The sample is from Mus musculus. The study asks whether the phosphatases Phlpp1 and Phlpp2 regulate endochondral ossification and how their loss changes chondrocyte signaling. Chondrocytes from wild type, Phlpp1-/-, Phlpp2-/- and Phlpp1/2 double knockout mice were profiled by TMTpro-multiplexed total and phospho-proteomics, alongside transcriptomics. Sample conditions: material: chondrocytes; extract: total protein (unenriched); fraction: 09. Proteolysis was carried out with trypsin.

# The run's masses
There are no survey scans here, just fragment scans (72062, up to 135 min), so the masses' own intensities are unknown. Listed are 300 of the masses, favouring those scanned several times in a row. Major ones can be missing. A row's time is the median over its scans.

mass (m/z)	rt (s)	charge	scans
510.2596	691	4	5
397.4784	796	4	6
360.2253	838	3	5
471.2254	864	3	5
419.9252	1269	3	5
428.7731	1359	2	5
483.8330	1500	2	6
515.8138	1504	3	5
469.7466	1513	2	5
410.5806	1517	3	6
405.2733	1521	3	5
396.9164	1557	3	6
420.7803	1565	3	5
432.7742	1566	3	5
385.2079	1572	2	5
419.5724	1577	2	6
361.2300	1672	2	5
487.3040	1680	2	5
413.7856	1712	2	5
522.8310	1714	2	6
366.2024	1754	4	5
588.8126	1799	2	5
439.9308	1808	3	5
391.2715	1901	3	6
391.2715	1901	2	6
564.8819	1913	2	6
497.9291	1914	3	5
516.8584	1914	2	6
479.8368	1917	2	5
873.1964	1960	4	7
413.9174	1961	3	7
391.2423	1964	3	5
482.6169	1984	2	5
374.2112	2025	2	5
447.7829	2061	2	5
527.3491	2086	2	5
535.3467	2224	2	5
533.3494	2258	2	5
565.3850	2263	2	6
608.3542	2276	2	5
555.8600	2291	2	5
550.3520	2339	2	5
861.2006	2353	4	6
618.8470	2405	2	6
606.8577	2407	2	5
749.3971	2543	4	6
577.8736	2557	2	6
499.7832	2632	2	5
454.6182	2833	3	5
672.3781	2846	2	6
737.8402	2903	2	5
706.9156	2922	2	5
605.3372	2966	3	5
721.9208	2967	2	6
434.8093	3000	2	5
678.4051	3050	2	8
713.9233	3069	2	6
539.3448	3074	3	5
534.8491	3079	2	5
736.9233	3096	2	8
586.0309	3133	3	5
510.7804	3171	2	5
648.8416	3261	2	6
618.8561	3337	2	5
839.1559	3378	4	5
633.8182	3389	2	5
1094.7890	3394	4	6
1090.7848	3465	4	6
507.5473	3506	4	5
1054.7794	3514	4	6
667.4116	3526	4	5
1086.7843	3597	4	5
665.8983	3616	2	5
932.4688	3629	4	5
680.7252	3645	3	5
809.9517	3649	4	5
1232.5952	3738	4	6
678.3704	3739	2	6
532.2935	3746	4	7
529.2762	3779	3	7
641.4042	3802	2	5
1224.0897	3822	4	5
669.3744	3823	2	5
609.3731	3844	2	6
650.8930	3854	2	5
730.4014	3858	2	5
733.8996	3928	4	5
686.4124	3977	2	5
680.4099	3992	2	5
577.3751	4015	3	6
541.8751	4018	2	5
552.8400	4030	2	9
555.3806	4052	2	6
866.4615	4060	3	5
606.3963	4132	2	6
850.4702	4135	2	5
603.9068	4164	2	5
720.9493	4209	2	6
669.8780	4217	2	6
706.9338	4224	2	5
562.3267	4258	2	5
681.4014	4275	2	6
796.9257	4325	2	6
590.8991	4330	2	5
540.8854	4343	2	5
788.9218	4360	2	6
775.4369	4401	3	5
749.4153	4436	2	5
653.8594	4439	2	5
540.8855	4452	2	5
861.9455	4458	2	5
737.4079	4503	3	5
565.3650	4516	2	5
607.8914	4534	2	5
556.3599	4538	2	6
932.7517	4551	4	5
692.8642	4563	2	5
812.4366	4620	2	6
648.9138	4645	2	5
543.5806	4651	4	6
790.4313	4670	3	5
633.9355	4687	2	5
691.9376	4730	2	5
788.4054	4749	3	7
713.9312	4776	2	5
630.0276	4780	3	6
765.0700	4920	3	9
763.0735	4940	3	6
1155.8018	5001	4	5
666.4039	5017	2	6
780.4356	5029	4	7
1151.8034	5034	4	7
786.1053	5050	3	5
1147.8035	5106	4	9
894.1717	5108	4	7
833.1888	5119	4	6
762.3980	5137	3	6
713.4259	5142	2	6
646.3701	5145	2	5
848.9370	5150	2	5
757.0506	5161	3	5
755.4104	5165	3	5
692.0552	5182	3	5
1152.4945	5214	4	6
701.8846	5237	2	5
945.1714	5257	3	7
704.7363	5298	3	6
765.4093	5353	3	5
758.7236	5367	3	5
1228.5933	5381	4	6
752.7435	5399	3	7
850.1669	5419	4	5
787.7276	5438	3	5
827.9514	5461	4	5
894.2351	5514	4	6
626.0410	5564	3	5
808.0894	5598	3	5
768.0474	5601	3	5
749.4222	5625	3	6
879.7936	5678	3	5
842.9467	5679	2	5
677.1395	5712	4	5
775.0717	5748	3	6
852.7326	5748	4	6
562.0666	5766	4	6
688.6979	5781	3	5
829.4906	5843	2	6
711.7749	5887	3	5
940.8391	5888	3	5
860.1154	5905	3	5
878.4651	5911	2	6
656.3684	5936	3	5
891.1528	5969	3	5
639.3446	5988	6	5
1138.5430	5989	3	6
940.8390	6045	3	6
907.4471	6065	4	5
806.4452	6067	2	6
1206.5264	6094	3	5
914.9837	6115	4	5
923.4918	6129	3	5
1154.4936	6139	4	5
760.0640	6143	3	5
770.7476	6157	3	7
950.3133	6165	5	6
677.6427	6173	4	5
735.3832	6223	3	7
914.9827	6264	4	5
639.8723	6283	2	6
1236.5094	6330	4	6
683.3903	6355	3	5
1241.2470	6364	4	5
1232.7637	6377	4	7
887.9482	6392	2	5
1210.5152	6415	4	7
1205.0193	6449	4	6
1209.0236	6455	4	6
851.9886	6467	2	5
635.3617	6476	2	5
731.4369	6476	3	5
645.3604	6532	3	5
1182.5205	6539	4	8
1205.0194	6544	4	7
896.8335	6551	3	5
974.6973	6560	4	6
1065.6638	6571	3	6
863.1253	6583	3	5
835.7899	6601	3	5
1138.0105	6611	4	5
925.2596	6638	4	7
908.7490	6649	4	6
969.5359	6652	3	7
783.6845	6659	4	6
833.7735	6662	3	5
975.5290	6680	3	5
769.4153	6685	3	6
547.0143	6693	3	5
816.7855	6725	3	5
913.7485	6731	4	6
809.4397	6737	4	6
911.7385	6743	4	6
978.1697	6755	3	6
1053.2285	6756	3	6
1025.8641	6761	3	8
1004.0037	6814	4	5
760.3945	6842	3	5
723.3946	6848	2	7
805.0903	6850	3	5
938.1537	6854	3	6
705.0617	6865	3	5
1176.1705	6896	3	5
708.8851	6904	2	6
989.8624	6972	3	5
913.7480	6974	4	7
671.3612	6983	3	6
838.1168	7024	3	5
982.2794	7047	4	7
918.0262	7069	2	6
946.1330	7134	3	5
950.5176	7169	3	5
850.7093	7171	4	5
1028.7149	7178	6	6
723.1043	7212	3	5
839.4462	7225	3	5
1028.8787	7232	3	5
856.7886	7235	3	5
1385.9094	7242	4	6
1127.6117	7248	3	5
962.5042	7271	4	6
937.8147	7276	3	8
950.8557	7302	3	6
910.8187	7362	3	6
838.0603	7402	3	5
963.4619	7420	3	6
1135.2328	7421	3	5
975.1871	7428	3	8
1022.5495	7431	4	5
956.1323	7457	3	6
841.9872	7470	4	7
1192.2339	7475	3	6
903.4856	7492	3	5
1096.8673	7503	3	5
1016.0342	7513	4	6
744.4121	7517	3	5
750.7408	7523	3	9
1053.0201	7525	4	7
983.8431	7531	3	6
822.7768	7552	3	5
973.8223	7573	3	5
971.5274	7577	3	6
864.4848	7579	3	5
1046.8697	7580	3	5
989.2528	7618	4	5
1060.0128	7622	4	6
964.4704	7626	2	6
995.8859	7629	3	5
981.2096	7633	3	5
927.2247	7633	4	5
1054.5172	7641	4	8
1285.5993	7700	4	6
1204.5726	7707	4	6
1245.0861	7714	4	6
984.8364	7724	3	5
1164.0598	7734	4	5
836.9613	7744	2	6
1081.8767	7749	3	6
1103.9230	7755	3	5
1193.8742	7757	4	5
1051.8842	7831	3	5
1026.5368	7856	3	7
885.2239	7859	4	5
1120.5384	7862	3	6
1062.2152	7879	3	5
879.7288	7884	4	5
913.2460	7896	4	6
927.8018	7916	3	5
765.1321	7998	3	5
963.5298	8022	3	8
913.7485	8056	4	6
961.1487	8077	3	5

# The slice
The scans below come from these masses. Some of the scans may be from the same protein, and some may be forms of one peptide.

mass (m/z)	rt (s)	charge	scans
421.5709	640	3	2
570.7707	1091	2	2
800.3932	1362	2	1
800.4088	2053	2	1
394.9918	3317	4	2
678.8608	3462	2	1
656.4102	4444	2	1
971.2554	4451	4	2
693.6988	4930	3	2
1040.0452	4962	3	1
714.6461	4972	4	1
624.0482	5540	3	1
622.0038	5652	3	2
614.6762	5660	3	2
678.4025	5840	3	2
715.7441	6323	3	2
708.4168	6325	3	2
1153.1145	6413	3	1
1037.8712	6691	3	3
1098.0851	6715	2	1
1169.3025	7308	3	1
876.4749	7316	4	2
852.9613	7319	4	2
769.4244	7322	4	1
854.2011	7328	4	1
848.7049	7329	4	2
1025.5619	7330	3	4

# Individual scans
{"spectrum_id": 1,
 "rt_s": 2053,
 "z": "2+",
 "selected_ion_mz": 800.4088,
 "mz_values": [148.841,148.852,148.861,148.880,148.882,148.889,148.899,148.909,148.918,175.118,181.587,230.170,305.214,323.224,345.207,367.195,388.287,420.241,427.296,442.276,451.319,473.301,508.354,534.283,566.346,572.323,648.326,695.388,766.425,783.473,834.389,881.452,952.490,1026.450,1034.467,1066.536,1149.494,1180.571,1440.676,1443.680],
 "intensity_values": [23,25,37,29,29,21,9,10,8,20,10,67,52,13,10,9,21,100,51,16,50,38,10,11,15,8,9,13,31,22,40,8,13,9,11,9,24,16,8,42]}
Match: (+304.21)-N(+0.98)NNADAEDK(+304.21)
Conf.: 99%
Ions assigned:
420.241: b1+
305.214: cleaved tag
451.319: y1+
834.389: b5+
766.425: y4+
1149.494: b8+
1180.571: y8+
566.346: y2+
695.388: y3+
952.490: y6+
534.283: b2+
1034.467: b7+
648.326: b3+
1066.536: y7+
881.452: y5+

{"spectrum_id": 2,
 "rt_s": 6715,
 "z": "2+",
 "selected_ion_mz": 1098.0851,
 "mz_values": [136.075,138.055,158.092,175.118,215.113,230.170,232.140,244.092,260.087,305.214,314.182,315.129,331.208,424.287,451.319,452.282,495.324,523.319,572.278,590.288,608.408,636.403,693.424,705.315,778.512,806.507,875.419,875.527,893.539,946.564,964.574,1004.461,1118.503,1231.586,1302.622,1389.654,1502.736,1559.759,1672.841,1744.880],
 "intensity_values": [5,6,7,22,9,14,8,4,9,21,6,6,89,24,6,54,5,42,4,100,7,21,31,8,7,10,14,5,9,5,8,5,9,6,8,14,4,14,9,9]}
Match: (+304.21)-FALGISAINEAVDSGDVGR
Conf.: 99%
Ions assigned:
590.288: y6+
331.208: y3+
452.282: b1+
523.319: b2+
693.424: b4+
424.287: a1+
175.118: y1+
636.403: b3+
305.214: cleaved tag
1389.654: y14+
1559.759: y16+
875.419: y9+
806.507: b5+
260.087: internal DSG
215.113: y2-NH3+
1672.841: y17+
893.539: b6+
1118.503: y11+
705.315: y7+
964.574: b7+
232.140: y2+
1302.622: y13+
778.512: a5+
608.408: a3+
158.092: y1-NH3+
314.182: y3-NH3+
315.129: internal NEA
1231.586: y12+
495.324: a2+
875.527: b6-H2O+
946.564: b7-H2O+
1004.461: y10+
244.092: internal NE
572.278: y6-H2O+
1502.736: y15+

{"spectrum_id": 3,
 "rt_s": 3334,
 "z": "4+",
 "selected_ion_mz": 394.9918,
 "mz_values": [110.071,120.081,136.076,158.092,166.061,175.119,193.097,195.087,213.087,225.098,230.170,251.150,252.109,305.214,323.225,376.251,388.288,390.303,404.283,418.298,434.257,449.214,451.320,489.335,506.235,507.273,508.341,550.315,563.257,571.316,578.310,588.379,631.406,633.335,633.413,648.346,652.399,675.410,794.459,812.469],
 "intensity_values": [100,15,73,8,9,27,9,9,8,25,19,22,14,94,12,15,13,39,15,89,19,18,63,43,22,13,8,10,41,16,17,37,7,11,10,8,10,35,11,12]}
Match: (+304.21)-LAYLHSHK(+304.21)
Conf.: 99%
Ions assigned:
110.071: immonium H
305.214: cleaved tag
418.298: b1+
136.076: immonium Y
451.320: y1+
489.335: b2+
390.303: a1+
588.379: y2+
675.410: y3+
225.098: internal HS
251.150: internal LH
812.469: y4+
794.459: y4-H2O+
652.399: b3+

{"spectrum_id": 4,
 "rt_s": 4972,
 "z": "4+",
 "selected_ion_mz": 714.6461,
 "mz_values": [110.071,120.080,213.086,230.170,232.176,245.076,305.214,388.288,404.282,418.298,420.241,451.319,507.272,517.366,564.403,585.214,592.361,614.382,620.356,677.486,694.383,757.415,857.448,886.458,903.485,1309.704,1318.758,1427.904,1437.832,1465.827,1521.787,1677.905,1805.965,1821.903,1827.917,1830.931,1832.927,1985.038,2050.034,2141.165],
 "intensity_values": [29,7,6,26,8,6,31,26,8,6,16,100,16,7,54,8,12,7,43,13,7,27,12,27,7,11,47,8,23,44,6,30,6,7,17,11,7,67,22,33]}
Match: (+304.21)-DSLHEK(+304.21)FPDAGEDELLK(+304.21)
Conf.: 99%
Ions assigned:
451.319: y1+
564.403: y2+
1318.758: b6+
1465.827: b7+
620.356: b3+
305.214: cleaved tag
1677.905: b9+
110.071: immonium H
757.415: b4+
886.458: b5+
1437.832: a7+
2050.034: b13+
420.241: b1+
507.272: b2+
677.486: y3+
592.361: a3+
585.214: internal PDAGED
120.080: immonium F
903.485: b11++
1805.965: b11+
213.086: internal PD
245.076: internal ED

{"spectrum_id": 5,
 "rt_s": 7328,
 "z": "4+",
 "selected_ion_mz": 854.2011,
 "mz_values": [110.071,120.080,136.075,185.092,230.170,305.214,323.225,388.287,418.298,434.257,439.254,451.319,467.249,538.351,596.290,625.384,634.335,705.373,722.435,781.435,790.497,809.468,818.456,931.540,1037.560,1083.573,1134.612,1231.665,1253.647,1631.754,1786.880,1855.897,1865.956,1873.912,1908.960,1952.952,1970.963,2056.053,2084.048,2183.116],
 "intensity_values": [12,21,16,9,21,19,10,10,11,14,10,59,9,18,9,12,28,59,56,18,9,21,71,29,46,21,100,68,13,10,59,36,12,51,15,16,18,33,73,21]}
Match: (+304.21)-EAEALLQSMGLTTDSPIVPPPMSPSSK(+304.21), carrying a sodium ion in place of a proton (+21.982 Da) at an undetermined site
Conf.: 90%
Ions assigned:
1134.612: y8+
2084.048: b17+
818.456: b5+
1231.665: y9+
705.373: b4+
1786.880: b14+
451.319: y1+
722.435: y4+
1873.912: b15+
1037.560: y7+
1855.897: b15-H2O+
2056.053: a17+
931.540: b6+
634.335: b3+
2183.116: b18+
809.468: y5+
305.214: cleaved tag
538.351: y2+
1970.963: b16+
1952.952: b16-H2O+
434.257: b1+
625.384: y3+
1865.956: y15+
185.092: internal SP

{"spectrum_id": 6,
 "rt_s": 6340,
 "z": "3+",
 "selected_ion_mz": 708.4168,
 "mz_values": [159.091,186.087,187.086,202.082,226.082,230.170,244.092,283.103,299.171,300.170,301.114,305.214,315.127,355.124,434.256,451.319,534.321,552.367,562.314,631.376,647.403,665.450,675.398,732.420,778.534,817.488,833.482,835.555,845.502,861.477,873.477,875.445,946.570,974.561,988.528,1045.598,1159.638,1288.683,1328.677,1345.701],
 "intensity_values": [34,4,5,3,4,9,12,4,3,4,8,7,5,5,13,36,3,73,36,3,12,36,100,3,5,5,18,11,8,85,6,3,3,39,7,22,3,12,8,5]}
Match: (+304.21)-EQLWLANEGLITK(+304.21)
Conf.: 99%
Ions assigned:
675.398: b3+
861.477: b4+
552.367: y2+
974.561: b5+
451.319: y1+
562.314: b2+
665.450: y3+
159.091: immonium W
1045.598: b6+
833.482: a4+
434.256: b1+
1288.683: b8+
244.092: internal NE
647.403: a3+
835.555: y5+
845.502: y12++
301.114: internal NEG
1328.677: b9-NH3+
305.214: cleaved tag
315.127: internal ANE
1345.701: b9+
778.534: y4+
226.082: internal NE-H2O
186.087: internal AN
300.170: internal LW
283.103: internal NEG-H2O
534.321: a2+
1159.638: b7+
299.171: internal LAN
946.570: a5+

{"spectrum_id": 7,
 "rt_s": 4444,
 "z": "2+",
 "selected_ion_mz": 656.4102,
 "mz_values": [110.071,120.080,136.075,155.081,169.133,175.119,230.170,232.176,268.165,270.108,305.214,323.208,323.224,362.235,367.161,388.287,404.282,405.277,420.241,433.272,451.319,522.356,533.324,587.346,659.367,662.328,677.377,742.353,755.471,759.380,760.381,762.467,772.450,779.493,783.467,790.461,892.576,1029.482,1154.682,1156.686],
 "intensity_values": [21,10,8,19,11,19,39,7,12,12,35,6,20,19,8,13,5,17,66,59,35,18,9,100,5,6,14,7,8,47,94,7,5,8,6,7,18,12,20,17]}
Match: (+304.21)-N(+0.98)LGSIAK(+304.21)
Conf.: 99%
Ions assigned:
420.241: b1+
451.319: y1+
305.214: cleaved tag
892.576: y6+
522.356: y2+
677.377: b4+
533.324: b2+
779.493: y5+
790.461: b5+
762.467: y5-NH3+
659.367: b4-H2O+
772.450: b5-H2O+

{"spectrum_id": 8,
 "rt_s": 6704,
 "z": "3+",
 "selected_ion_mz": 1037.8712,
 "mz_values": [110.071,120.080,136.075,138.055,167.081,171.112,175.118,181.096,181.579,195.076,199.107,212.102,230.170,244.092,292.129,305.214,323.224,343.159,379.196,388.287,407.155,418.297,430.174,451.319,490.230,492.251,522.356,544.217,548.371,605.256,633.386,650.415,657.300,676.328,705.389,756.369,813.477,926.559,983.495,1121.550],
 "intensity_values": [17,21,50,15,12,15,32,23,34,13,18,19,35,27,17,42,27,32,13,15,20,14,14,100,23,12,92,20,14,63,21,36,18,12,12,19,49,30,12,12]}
Match: NPNAM(+15.99)LVNLEEGLAPTYQDVLYQAK(+304.21)
Conf.: 85%
Ions assigned:
451.319: y1+
522.356: y2+
605.256: internal PTYQD
136.075: immonium Y
813.477: y4+
305.214: cleaved tag
650.415: y3+
343.159: internal QDV
926.559: y5+
244.092: internal QD
490.230: internal PTYQ
181.096: internal PT-H2O
633.386: y3-NH3+
407.155: internal YQD
544.217: b5+
212.102: b2+
756.369: b7+
657.300: b6+
199.107: internal PT
292.129: internal YQ
171.112: internal GL
430.174: internal PNAM(+15.99)
195.076: b2-NH3+
983.495: b9+

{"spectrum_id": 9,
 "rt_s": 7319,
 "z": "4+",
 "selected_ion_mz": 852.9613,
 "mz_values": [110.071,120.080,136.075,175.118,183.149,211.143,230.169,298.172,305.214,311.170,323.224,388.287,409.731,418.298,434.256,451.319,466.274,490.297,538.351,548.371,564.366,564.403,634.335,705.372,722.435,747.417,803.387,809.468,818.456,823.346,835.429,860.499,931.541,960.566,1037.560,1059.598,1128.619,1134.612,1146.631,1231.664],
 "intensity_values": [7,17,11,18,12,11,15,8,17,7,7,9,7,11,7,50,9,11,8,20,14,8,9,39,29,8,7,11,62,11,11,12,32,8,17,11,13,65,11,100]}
Match: (+304.21)-EAEALLQSM(+15.99)GLTTDSPIVPPPMSPSSK(+304.21) selected as M+1
Conf.: 65%
Runners-up: (+304.21)-EAEALLQSMGLTTDSP(+15.99)IVPPPMSPSSK(+304.21) selected as M+1, 20%
Ions assigned under the best match:
1231.664: y9+
1134.612: y8+
818.456: b5+
451.319: y1+
705.372: b4+
931.541: b6+
722.435: y4+
1037.560: y7+
305.214: cleaved tag
1128.619: b8-H2O+
183.149: internal PI-CO
1146.631: b8+
809.468: y5+
211.143: internal PI
1059.598: b7+
634.335: b3+
538.351: y2+
434.256: b1+

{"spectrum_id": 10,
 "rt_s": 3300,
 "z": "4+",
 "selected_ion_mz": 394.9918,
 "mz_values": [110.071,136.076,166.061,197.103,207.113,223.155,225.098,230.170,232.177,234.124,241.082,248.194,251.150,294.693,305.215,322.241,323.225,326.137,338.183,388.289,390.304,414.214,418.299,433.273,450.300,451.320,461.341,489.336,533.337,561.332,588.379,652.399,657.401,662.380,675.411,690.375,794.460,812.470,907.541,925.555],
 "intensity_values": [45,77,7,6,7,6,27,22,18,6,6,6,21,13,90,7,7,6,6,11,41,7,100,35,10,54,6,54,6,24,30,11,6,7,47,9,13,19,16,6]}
Same precursor as scan 3. Recurring here: scan 3's b1+, b2+, b3+, y1+, y2+, y3+ and y4+.
Match: (+304.21)-LAYLHSHK(+304.21)
Conf.: 99%
Ions assigned:
418.299: b1+
305.215: cleaved tag
136.076: immonium Y
451.320: y1+
489.336: b2+
675.411: y3+
110.071: immonium H
390.304: a1+
588.379: y2+
225.098: internal HS
251.150: internal LH
812.470: y4+
907.541: y5-H2O+
794.460: y4-H2O+
294.693: y2++
652.399: b3+
414.214: internal YLH
223.155: internal LH-CO
657.401: y3-H2O+
197.103: internal HS-CO
338.183: internal LHS
461.341: a2+
925.555: y5+

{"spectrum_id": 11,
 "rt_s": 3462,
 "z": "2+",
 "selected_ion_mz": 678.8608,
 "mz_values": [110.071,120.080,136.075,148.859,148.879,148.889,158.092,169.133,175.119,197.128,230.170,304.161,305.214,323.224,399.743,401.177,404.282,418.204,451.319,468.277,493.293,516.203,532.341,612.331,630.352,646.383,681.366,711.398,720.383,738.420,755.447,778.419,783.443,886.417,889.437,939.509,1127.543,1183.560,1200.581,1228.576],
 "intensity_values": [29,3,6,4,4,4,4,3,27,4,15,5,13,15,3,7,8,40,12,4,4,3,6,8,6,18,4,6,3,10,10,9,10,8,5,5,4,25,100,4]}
Match: (+304.21)-YGSVLDNER
Conf.: 99%
Ions assigned:
418.204: y3+
175.119: y1+
305.214: cleaved tag
612.331: b3+
401.177: y3-NH3+
136.075: immonium Y
711.398: b4+
889.437: y8+
939.509: b6+
304.161: y2+
158.092: y1-NH3+
468.277: b1+
516.203: y4-NH3+

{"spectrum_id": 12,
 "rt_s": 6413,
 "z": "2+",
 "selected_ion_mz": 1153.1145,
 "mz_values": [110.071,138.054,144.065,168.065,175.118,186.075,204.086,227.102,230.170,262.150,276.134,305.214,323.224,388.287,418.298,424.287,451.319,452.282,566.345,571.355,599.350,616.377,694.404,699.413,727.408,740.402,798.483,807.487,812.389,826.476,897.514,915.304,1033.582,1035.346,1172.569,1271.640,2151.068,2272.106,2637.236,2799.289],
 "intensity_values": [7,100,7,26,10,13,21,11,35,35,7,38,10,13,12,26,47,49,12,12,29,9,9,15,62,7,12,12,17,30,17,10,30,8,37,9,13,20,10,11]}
Match: (+304.21)-FFQVAC(+57.02)DVPELQDK(+304.21) selected as M+1
Conf.: 99%
Ions assigned:
727.408: b3+
452.282: b1+
451.319: y1+
305.214: cleaved tag
1172.569: b7+
826.476: b4+
1033.582: y6+
599.350: b2+
424.287: a1+
897.514: b5+
699.413: a3+
571.355: a2+
798.483: a4+
566.345: y2+
807.487: y4+
227.102: internal PE
694.404: y3+
1271.640: b8+
276.134: internal FQ

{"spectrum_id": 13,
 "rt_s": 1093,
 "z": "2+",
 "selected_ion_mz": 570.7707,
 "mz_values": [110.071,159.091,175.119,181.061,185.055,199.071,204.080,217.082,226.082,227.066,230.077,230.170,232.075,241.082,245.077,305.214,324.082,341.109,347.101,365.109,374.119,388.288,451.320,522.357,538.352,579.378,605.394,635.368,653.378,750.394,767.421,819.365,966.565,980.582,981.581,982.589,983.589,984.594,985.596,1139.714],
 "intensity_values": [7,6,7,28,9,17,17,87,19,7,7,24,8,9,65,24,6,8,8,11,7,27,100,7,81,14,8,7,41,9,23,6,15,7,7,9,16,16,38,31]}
Match: DEENDSK(+304.21)
Conf.: 99%
Ions assigned:
451.320: y1+
217.082: a2+
538.352: y2+
245.077: b2+
653.378: y3+
305.214: cleaved tag
767.421: y4+
750.394: y4-NH3+
635.368: y3-H2O+
374.119: b3+
227.066: b2-H2O+
230.077: internal ND

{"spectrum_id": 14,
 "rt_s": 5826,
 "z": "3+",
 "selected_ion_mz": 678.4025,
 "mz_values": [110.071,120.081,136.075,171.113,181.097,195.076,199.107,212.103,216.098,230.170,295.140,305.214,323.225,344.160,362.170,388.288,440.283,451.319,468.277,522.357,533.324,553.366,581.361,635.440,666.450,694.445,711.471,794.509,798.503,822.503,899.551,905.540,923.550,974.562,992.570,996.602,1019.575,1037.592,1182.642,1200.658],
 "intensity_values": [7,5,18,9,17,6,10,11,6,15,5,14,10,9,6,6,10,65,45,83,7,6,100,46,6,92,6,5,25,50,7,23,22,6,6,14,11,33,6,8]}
Match: (+304.21)-YLLQTNPTYLAK(+304.21)
Conf.: 99%
Ions assigned:
581.361: b2+
694.445: b3+
522.357: y2+
451.319: y1+
822.503: b4+
635.440: y3+
468.277: b1+
1037.592: b6+
798.503: y4+
905.540: b5-H2O+
923.550: b5+
136.075: immonium Y
181.097: internal PT-H2O
996.602: y6+
305.214: cleaved tag
1019.575: b6-H2O+
212.103: internal NP
199.107: internal PT
440.283: a1+
344.160: internal PTY-H2O
171.113: internal PT-CO
899.551: y5+
666.450: a3+
553.366: a2+
362.170: internal PTY
216.098: internal TN
794.509: a4+

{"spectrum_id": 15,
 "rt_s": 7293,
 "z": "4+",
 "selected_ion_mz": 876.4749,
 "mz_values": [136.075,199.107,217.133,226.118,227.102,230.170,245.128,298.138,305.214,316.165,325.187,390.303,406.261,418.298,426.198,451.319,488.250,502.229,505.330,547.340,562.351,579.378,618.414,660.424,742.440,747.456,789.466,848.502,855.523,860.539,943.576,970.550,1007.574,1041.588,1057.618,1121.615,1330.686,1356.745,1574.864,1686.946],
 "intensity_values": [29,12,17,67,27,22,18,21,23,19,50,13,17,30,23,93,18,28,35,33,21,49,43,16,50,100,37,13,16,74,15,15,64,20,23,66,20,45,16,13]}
Match: (+304.21)-TVLELM(+15.99)NPEAQLPQVYPFAADLYQK(+304.21)
Conf.: 99%
Ions assigned:
747.456: b4+
451.319: y1+
860.539: b5+
226.118: internal PQ
1121.615: b7+
1007.574: b6+
742.440: y3+
325.187: internal PQV
579.378: y2+
1356.745: y9+
618.414: b3+
505.330: b2+
136.075: immonium Y
502.229: internal PFAAD
227.102: internal PE
305.214: cleaved tag
426.198: internal PEAQ
1057.618: b7-CH4SO+
562.351: y2-NH3+
298.138: internal PEA
1330.686: b9-NH3+
1041.588: y6+
316.165: internal PFA
245.128: internal PF
488.250: internal PQVY
406.261: b1+
217.133: internal PF-CO
855.523: y4+
943.576: b6-CH4SO+
970.550: y5+
199.107: internal PE-CO

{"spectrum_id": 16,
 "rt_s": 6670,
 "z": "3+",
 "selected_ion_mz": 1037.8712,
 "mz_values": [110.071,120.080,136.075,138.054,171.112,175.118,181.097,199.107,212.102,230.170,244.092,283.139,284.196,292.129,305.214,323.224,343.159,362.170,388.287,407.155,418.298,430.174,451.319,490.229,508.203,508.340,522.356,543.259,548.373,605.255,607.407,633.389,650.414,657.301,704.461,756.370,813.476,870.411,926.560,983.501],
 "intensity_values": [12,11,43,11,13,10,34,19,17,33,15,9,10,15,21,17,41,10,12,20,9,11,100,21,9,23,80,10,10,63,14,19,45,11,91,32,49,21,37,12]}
Same precursor as scan 8. Recurring here: that scan's b6+, b7+, b9+, y1+, y2+, y3+, y4+ and y5+.
Match: NPNAM(+15.99)LVNLEEGLAPTYQDVLYQAK(+304.21)
Conf.: 85%
Ions assigned:
451.319: y1+
522.356: y2+
605.255: internal PTYQD
813.476: y4+
650.414: y3+
136.075: immonium Y
343.159: internal QDV
926.560: y5+
181.097: internal PT-H2O
756.370: b7+
305.214: cleaved tag
490.229: internal PTYQ
870.411: b8+
407.155: internal YQD
199.107: internal PT
633.389: y3-NH3+
212.102: b2+
292.129: internal YQ
244.092: internal QD
171.112: internal GL
983.501: b9+
430.174: internal PNAM(+15.99)
657.301: b6+
362.170: internal PTY
543.259: internal PNAM(+15.99)L
508.203: internal TYQD
283.139: internal PNA

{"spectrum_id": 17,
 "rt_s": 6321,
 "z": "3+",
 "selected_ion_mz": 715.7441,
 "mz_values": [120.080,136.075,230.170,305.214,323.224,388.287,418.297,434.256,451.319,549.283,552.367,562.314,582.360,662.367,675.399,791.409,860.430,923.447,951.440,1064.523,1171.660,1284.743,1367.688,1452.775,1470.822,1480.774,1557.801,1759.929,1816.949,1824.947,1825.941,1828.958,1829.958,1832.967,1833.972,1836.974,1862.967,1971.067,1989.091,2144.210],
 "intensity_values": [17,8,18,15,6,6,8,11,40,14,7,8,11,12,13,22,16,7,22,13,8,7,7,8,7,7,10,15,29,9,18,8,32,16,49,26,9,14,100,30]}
Compared with scan 6, this peptide measures about 21.98 Da heavier. Shared peaks include scan 6's b1+, b2+, b3+, y1+ and y2+. Shifted by that mass: scan 6's b9+ to 1367.688.
Match: (+304.21)-EQLWLANEGLITK(+304.21), carrying a sodium ion in place of a proton (+21.982 Da) at an undetermined site
Conf.: 90%
Ions assigned:
451.319: y1+
305.214: cleaved tag
675.399: b3+
434.256: b1+
1171.660: y8+
1452.775: a10+
562.314: b2+
1284.743: y9+
1470.822: y10+
552.367: y2+
1367.688: b9+
1480.774: b10+

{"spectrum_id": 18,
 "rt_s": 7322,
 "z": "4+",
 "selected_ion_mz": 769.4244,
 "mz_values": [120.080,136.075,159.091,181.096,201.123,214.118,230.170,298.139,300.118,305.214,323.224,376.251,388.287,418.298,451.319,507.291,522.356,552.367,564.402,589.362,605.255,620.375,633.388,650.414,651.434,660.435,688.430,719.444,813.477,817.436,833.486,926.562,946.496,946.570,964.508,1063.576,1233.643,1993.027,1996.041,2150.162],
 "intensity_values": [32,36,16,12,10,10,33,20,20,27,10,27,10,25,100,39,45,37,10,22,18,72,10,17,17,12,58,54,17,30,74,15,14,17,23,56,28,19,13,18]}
Compared with scan 8, this peptide measures about 36.92 Da lighter. Recurring here: that scan's y1+, y2+, y3+, y4+ and y5+. Shifted by that mass: that scan's b5+ to 507.291 (b2+ here), b6+ to 620.375 (b3+ here), b7+ to 719.444 (b4+ here), b9+ to 946.570 (b6+ here).
Match: (+304.21)-AMLVNLEEGLAPTYQDVLYQAK(+304.21)
Conf.: 99%
Ions assigned:
451.319: y1+
833.486: b5+
620.375: b3+
719.444: b4+
522.356: y2+
507.291: b2+
136.075: immonium Y
376.251: b1+
305.214: cleaved tag
605.255: internal PTYQD
946.570: b6+
813.477: y4+
650.414: y3+
926.562: y5+
633.388: y3-NH3+
214.118: internal VN

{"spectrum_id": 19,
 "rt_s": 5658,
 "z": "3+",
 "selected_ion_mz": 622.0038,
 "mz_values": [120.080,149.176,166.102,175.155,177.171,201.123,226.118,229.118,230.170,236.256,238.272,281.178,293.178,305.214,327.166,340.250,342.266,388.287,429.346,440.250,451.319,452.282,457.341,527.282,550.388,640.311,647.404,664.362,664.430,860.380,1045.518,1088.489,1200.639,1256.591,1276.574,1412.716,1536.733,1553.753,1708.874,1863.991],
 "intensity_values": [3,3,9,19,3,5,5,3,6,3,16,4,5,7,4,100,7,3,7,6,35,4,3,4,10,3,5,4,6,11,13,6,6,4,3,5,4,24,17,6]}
Match: (+304.21)-FPDAGEDELLK(+304.21) with a sodium ion in place of a proton (+21.982 Da) (unlocalised)
Conf.: 30%
Ions assigned:
451.319: y1+
305.214: cleaved tag
1863.991: precursor+
1200.639: y8+
1412.716: y10+
452.282: b1+
664.362: b3+
120.080: immonium F

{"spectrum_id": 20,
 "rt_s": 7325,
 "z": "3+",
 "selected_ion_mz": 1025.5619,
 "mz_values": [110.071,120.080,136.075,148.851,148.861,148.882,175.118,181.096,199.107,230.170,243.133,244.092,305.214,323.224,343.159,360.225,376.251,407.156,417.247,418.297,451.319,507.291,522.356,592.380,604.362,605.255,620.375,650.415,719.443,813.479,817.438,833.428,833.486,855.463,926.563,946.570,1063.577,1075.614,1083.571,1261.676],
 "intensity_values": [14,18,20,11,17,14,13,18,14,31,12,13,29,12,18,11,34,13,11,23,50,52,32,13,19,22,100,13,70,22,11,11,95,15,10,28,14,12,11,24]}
Same neutral mass as scan 18, at another charge and at about the same time. The peaks in common include that scan's b4+, b5+, b6+, y1+, y2+, y3+, y4+ and y5+.
Match: (+304.21)-AMLVNLEEGLAPTYQDVLYQAK(+304.21)
Conf.: 99%
Ions assigned:
620.375: b3+
833.486: b5+
719.443: b4+
507.291: b2+
451.319: y1+
376.251: b1+
522.356: y2+
305.214: cleaved tag
946.570: b6+
1261.676: b9+
605.255: internal PTYQD
813.479: y4+
136.075: immonium Y
181.096: internal PT-H2O
343.159: internal QDV
199.107: internal PT
407.156: internal YQD
650.415: y3+
244.092: internal QD
592.380: a3+
1075.614: b7+
243.133: internal LE
926.563: y5+

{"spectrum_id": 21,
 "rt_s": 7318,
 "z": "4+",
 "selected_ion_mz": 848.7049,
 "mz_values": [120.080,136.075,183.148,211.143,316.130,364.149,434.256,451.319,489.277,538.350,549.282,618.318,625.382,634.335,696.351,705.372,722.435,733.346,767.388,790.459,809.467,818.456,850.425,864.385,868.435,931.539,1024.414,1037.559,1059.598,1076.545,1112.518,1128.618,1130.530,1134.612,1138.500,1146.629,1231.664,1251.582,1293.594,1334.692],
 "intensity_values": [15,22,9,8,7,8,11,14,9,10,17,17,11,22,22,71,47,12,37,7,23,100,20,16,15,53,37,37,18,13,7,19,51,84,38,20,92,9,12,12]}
Compared with scan 5, this peptide measures about 21.98 Da lighter. Shared peaks include scan 5's y1+, y2+, y3+, y4+, y5+, y7+, y8+ and y9+.
Match: (+304.21)-EAEALLQSMGLTTDSPIVPPPMSPSSK(+304.21)
Conf.: 99%
Ions assigned:
818.456: b5+
1231.664: y9+
1134.612: y8+
705.372: b4+
931.539: b6+
722.435: y4+
1037.559: y7+
809.467: y5+
634.335: b3+
1146.629: b8+
1128.618: b8-H2O+
1059.598: b7+
451.319: y1+
1334.692: b10+
625.382: y3+
434.256: b1+
538.350: y2+
183.148: internal PI-CO
211.143: internal PI
790.459: a5+
316.130: internal PMS
Probably co-isolated: (+304.21)-EDFATFDYILC(+57.02)MDESNLR, 3+, precursor 848.40. Ions: y4+ 489.277, b2+ 549.282, y5+ 618.318, b3+ 696.351, y6+ 733.346, b4+ 767.388, y7+ 864.385, b5+ 868.435, y8+ 1024.414, b7+ 1130.530, b8+ 1293.594

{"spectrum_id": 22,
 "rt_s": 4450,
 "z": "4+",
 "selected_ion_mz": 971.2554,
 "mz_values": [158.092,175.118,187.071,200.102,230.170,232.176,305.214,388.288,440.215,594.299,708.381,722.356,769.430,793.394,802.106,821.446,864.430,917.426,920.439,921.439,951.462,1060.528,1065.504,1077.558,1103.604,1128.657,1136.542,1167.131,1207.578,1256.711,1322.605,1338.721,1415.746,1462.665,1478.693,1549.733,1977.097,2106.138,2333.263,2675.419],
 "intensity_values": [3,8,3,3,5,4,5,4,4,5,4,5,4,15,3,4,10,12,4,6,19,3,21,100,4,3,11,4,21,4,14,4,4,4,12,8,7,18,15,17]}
Match: (+304.21)-RQSGQTDPLQK(+304.21)EEVQAGVDAANSAAQQYQR
Conf.: 99%
Ions assigned:
1077.558: b7+
1207.578: y11+
1065.504: y9+
951.462: y8+
2106.138: b13+
2675.419: b19+
2333.263: b15+
793.394: y6+
1322.605: y12+
1478.693: y14+
1136.542: y10+
864.430: y7+
1549.733: y15+
175.118: y1+
1977.097: b12+
305.214: cleaved tag
722.356: y5+
594.299: y4+
1167.131: b15++
1415.746: b10+
708.381: b10++
158.092: y1-NH3+
187.071: internal DA
802.106: b16+++
1060.528: b7-NH3+
200.102: internal QA

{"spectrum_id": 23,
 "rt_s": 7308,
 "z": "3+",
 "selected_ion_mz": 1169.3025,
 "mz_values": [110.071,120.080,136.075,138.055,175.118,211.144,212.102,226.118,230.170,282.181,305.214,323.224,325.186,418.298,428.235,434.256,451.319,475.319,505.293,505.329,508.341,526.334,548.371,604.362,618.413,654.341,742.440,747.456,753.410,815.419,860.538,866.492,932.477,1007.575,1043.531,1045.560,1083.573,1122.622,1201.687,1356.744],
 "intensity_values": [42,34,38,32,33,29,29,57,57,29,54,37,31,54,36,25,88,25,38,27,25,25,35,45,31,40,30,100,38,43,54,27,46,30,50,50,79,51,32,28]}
Match: (+304.21)-TVLELM(+15.99)NPEAQLPQVYPFAADLYQK(+304.21) selected as M+3
Conf.: 90%
Ions assigned:
747.456: b4+
451.319: y1+
305.214: cleaved tag
860.538: b5+
136.075: immonium Y
120.080: immonium F
618.413: b3+
325.186: internal PQV
742.440: y3+
1007.575: b6+
1356.744: y9+
505.329: b2+

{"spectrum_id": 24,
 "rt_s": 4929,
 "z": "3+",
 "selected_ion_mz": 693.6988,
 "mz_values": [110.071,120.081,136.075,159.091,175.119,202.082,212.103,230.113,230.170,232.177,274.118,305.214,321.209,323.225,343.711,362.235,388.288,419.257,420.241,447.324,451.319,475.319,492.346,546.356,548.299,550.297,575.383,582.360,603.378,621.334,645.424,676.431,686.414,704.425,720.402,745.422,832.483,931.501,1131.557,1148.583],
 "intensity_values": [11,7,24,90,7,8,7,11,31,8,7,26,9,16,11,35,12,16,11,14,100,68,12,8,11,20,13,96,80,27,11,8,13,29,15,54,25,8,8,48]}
Match: (+304.21)-GLQTQNSDWYMK(+304.21)
Conf.: 99%
Ions assigned:
451.319: y1+
582.360: y2+
159.091: immonium W
603.378: b3+
475.319: b2+
745.422: y3+
1148.583: b8+
362.235: b1+
704.425: b4+
305.214: cleaved tag
832.483: b5+
136.075: immonium Y
447.324: a2+
575.383: a3+
686.414: b4-H2O+
230.113: internal QT
202.082: internal NS
1131.557: b8-NH3+
931.501: y4+
676.431: a4+
212.103: internal QT-H2O

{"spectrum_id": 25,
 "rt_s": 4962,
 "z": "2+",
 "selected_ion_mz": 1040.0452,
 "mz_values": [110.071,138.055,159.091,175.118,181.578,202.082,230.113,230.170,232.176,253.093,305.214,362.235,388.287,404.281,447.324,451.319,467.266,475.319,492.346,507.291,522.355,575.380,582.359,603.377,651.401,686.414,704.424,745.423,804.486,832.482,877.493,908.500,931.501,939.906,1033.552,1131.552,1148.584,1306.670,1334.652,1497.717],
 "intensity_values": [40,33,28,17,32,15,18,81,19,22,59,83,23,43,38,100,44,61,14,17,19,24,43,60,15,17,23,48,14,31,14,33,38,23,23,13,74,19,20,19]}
Same neutral mass as scan 24, in a different charge state. Recurring here: scan 24's b3+, b4+, b5+, b8+, y1+, y2+, y3+ and y4+.
Match: (+304.21)-GLQTQNSDWYMK(+304.21)
Conf.: 99%
Ions assigned:
451.319: y1+
362.235: b1+
1148.584: b8+
475.319: b2+
603.377: b3+
305.214: cleaved tag
745.423: y3+
582.359: y2+
447.324: a2+
931.501: y4+
832.482: b5+
159.091: immonium W
575.380: a3+
1033.552: b7+
704.424: b4+
1334.652: b9+
1497.717: b10+
1306.670: a9+
230.113: internal QT
686.414: b4-H2O+
202.082: internal NS
804.486: a5+
1131.552: b8-NH3+

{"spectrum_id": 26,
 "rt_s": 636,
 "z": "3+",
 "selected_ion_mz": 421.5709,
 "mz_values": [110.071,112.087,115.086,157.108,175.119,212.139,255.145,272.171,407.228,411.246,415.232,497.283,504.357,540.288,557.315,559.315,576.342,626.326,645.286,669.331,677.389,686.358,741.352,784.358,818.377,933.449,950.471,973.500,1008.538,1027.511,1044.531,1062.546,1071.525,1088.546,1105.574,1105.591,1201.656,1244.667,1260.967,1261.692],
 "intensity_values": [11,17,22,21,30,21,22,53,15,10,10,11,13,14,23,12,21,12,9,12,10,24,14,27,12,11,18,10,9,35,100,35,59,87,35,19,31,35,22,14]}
Match: (+304.21)-SPESERPR selected as M+1
Conf.: 50%
Runners-up: (+304.21)-SPSEERPR selected as M+1, 5%
Ions assigned under the best match:
272.171: y2+
175.119: y1+
557.315: y4+
255.145: y2-NH3+
157.108: y1-H2O+
112.087: immonium R-NH3
540.288: y4-NH3+
626.326: y5-H2O+
973.500: b6-NH3+
415.232: precursor-H2O+++
411.246: y3-NH3+

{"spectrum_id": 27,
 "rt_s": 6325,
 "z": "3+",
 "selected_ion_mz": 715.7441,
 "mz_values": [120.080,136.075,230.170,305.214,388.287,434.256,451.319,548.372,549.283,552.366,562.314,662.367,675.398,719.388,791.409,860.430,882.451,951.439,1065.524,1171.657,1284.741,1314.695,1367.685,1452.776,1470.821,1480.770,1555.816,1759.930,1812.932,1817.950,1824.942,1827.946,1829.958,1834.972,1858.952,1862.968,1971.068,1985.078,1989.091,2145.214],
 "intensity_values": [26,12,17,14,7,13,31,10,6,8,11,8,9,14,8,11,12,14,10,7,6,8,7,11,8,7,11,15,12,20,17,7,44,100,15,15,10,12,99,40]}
The same precursor as scan 17 and at about the same time. The peaks in common include that scan's b3+, b9+, b10+, y1+, y2+, y8+, y9+ and y10+.
Match: (+304.21)-EQLWLANEGLITK(+304.21) with a sodium ion in place of a proton (+21.982 Da) (unlocalised)
Conf.: 90%
Ions assigned:
2145.214: precursor+
451.319: y1+
305.214: cleaved tag
434.256: b1+
1452.776: a10+
562.314: b2+
675.398: b3+
552.366: y2+
1470.821: y10+
1367.685: b9+
1171.657: y8+
1480.770: b10+
1284.741: y9+

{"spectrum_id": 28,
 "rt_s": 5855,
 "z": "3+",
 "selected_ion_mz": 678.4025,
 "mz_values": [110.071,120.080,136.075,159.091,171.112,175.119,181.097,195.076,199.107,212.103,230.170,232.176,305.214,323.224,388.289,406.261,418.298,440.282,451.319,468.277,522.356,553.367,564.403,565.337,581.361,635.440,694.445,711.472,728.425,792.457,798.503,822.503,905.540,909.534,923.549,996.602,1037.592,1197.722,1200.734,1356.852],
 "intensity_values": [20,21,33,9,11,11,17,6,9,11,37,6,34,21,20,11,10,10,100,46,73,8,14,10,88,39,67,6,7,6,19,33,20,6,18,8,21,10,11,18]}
The same precursor as scan 14 and at about the same time. The peaks in common include that scan's b4+, b5+, b6+, y1+, y2+, y3+, y4+ and y6+.
Match: (+304.21)-YLLQTNPTYLAK(+304.21)
Conf.: 99%
Ions assigned:
451.319: y1+
581.361: b2+
522.356: y2+
694.445: b3+
468.277: b1+
635.440: y3+
305.214: cleaved tag
136.075: immonium Y
822.503: b4+
1037.592: b6+
905.540: b5-H2O+
798.503: y4+
923.549: b5+
181.097: internal PT-H2O
212.103: internal NP
171.112: internal PT-CO
440.282: a1+
199.107: internal PT
553.367: a2+
996.602: y6+

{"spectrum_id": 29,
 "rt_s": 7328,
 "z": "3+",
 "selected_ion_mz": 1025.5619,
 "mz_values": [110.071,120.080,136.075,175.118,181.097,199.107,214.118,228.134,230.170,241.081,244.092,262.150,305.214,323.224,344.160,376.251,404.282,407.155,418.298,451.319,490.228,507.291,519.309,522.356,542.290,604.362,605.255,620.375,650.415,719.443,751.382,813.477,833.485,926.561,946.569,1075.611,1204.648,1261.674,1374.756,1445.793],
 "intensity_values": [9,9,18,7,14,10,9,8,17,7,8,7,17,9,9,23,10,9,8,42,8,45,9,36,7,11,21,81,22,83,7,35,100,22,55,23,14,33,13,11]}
Same precursor as scan 20 and at about the same time. Shared peaks include scan 20's b6+, b7+, b9+, y1+, y2+, y3+, y4+ and y5+.
Match: (+304.21)-AMLVNLEEGLAPTYQDVLYQAK(+304.21)
Conf.: 99%
Ions assigned:
833.485: b5+
719.443: b4+
620.375: b3+
946.569: b6+
507.291: b2+
451.319: y1+
522.356: y2+
813.477: y4+
1261.674: b9+
376.251: b1+
1075.611: b7+
926.561: y5+
650.415: y3+
605.255: internal PTYQD
136.075: immonium Y
305.214: cleaved tag
1204.648: b8+
181.097: internal PT-H2O
1374.756: b10+
1445.793: b11+
199.107: internal PT
407.155: internal YQD
214.118: internal VN
228.134: internal NL
244.092: internal QD
490.228: internal PTYQ

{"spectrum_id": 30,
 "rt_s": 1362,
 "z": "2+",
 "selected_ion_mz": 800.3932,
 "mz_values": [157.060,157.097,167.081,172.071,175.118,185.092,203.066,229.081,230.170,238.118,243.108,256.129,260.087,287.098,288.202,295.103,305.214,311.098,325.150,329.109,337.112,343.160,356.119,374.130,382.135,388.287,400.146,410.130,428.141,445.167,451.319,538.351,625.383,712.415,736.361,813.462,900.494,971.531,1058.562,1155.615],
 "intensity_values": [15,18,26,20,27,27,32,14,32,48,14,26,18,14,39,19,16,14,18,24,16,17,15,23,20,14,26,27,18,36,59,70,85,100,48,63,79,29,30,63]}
Match: SDGNAPSASTSSSK(+304.21)
Conf.: 99%
Ions assigned:
712.415: y4+
625.383: y3+
900.494: y6+
538.351: y2+
1155.615: y9+
813.462: y5+
451.319: y1+
238.118: internal APS-H2O
445.167: b5+
203.066: b2+
1058.562: y8+
971.531: y7+
185.092: internal PS
256.129: internal APS
167.081: internal PS-H2O
374.130: b4+
172.071: internal GN
428.141: b5-NH3+
260.087: b3+
157.097: internal PS-CO
343.160: internal PSAS
305.214: cleaved tag
356.119: b4-H2O+
287.098: internal DGN
243.108: internal GNA

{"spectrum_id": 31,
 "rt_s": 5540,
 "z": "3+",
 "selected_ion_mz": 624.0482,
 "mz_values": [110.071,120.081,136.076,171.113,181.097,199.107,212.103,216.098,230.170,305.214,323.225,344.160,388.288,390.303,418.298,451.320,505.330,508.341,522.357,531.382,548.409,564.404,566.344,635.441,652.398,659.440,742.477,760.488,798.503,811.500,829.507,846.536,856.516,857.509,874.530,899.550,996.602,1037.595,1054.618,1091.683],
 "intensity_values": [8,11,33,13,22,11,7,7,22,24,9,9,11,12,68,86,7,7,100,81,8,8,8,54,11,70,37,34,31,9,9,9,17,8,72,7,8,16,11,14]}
Relative to scan 14, the neutral mass is about 163.06 Da lighter. Recurring here: that scan's y1+, y2+, y3+, y4+, y5+ and y6+. Shifted by that mass: scan 14's b2+ to 418.298 (b1+ here), b3+ to 531.382 (b2+ here), b4+ to 659.440 (b3+ here), b5+ to 760.488 (b4+ here), b6+ to 874.530 (b5+ here).
Match: (+304.21)-LLQTNPTYLAK(+304.21)
Conf.: 99%
Ions assigned:
522.357: y2+
451.320: y1+
531.382: b2+
874.530: b5+
659.440: b3+
418.298: b1+
635.441: y3+
742.477: b4-H2O+
760.488: b4+
136.076: immonium Y
798.503: y4+
305.214: cleaved tag
181.097: internal PT-H2O
856.516: b5-H2O+
171.113: internal PT-CO
390.303: a1+
199.107: internal PT
1054.618: b7-H2O+
846.536: a5+
857.509: b5-NH3+
996.602: y6+
899.550: y5+
505.330: y2-NH3+
216.098: internal TN
212.103: internal NP

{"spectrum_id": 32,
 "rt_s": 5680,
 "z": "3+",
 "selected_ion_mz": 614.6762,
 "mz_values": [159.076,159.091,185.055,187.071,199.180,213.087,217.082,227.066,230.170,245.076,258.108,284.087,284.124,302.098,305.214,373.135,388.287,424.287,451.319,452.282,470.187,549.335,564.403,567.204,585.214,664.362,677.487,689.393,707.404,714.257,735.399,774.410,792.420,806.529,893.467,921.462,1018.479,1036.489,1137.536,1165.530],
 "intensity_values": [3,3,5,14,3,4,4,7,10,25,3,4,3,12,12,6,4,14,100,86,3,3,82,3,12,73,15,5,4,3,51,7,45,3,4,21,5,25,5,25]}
Against scan 4, the neutral mass is about 1013.55 Da lighter. The peaks in common include scan 4's y1+, y2+ and y3+. Shifted by that mass: scan 4's b7+ to 452.282 (b1+ here), b9+ to 664.362 (b3+ here), b11+ to 792.420 (b5+ here), b13+ to 1036.489 (b7+ here).
Match: (+304.21)-FPDAGEDELLK(+304.21)
Conf.: 99%
Ions assigned:
451.319: y1+
452.282: b1+
564.403: y2+
664.362: b3+
735.399: b4+
792.420: b5+
245.076: internal ED
1165.530: b8+
1036.489: b7+
921.462: b6+
677.487: y3+
424.287: a1+
187.071: internal DA
305.214: cleaved tag
585.214: internal PDAGED
302.098: internal GED
774.410: b5-H2O+
227.066: internal ED-H2O
373.135: internal DAGE
1018.479: b7-H2O+
1137.536: a8+
893.467: a6+
213.087: internal PD
284.087: internal GED-H2O
217.082: internal ED-CO
707.404: a4+
284.124: internal PDA
258.108: internal AGE
470.187: internal PDAGE
159.076: internal DA-CO
806.529: y4+
549.335: b2+

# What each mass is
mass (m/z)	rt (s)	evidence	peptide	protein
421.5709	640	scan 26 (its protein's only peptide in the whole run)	(+304.21)-SPESERPR selected as M+1 (only a guess)	Rbm15, if the peptide is right (rests on one peptide)
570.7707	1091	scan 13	DEENDSK(+304.21)	Dync1i2
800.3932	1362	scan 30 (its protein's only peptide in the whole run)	SDGNAPSASTSSSK(+304.21)	Rbm15 (rests on one peptide)
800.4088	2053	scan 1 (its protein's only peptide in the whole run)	(+304.21)-N(+0.98)NNADAEDK(+304.21)	Pqbp1 (rests on one peptide)
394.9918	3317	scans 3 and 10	(+304.21)-LAYLHSHK(+304.21)	Iqgap1
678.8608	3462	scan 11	(+304.21)-YGSVLDNER	Iqgap1
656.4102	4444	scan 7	(+304.21)-N(+0.98)LGSIAK(+304.21)	Iqgap1
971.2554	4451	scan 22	(+304.21)-RQSGQTDPLQK(+304.21)EEVQAGVDAANSAAQQYQR	Iqgap1
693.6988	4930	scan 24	(+304.21)-GLQTQNSDWYMK(+304.21)	Iqgap1
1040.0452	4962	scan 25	(+304.21)-GLQTQNSDWYMK(+304.21)	Iqgap1
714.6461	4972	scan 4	(+304.21)-DSLHEK(+304.21)FPDAGEDELLK(+304.21)	Iqgap1
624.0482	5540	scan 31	(+304.21)-LLQTNPTYLAK(+304.21)	Iqgap1
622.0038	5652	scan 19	(+304.21)-FPDAGEDELLK(+304.21) plus a sodium ion in place of a proton (+21.982 Da), site not determined (only a guess)	Iqgap1, if the peptide is right
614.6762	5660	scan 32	(+304.21)-FPDAGEDELLK(+304.21)	Iqgap1
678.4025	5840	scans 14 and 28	(+304.21)-YLLQTNPTYLAK(+304.21)	Iqgap1
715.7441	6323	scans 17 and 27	(+304.21)-EQLWLANEGLITK(+304.21) plus a sodium ion in place of a proton (+21.982 Da), site not determined	Iqgap1
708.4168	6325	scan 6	(+304.21)-EQLWLANEGLITK(+304.21)	Iqgap1
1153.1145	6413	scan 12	(+304.21)-FFQVAC(+57.02)DVPELQDK(+304.21) selected as M+1	Iqgap1
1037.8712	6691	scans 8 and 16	NPNAM(+15.99)LVNLEEGLAPTYQDVLYQAK(+304.21)	Iqgap1
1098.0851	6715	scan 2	(+304.21)-FALGISAINEAVDSGDVGR	Iqgap1
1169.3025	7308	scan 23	(+304.21)-TVLELM(+15.99)NPEAQLPQVYPFAADLYQK(+304.21) selected as M+3	Iqgap1
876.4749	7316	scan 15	(+304.21)-TVLELM(+15.99)NPEAQLPQVYPFAADLYQK(+304.21)	Iqgap1
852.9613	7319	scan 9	(+304.21)-EAEALLQSM(+15.99)GLTTDSPIVPPPMSPSSK(+304.21) selected as M+1 (site uncertain)	Dync1i2
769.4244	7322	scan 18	(+304.21)-AMLVNLEEGLAPTYQDVLYQAK(+304.21)	Iqgap1
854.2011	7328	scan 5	(+304.21)-EAEALLQSMGLTTDSPIVPPPMSPSSK(+304.21) with a sodium ion in place of a proton (+21.982 Da); the site is not settled	Dync1i2
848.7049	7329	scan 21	(+304.21)-EAEALLQSMGLTTDSPIVPPPMSPSSK(+304.21)	Dync1i2
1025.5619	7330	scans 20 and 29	(+304.21)-AMLVNLEEGLAPTYQDVLYQAK(+304.21)	Iqgap1

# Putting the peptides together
- Scans 2, 3, 4, 6, 7, 8, 10, 11, 12, 14, 15, 16, 17, 18, 20, 22, 23, 24, 25, 27, 28, 29, 31 and 32: 15 peptides of Ras GTPase-activating-like protein IQGAP1 (Iqgap1, Q9JKF1). These scans cover residues 17-25, 242-266, 337-348, 358-387, 407-431, 623-641, 739-751, 799-806, 977-988, 1169-1185, 1224-1230 and 1265-1278 of its 1657 residues. Scan 19 may belong here too.
- Scans 5, 9, 13 and 21: 2 peptides of Cytoplasmic dynein 1 intermediate chain 2 (Dync1i2, O88487). These scans cover residues 59-85 and 170-176 of its 612 residues.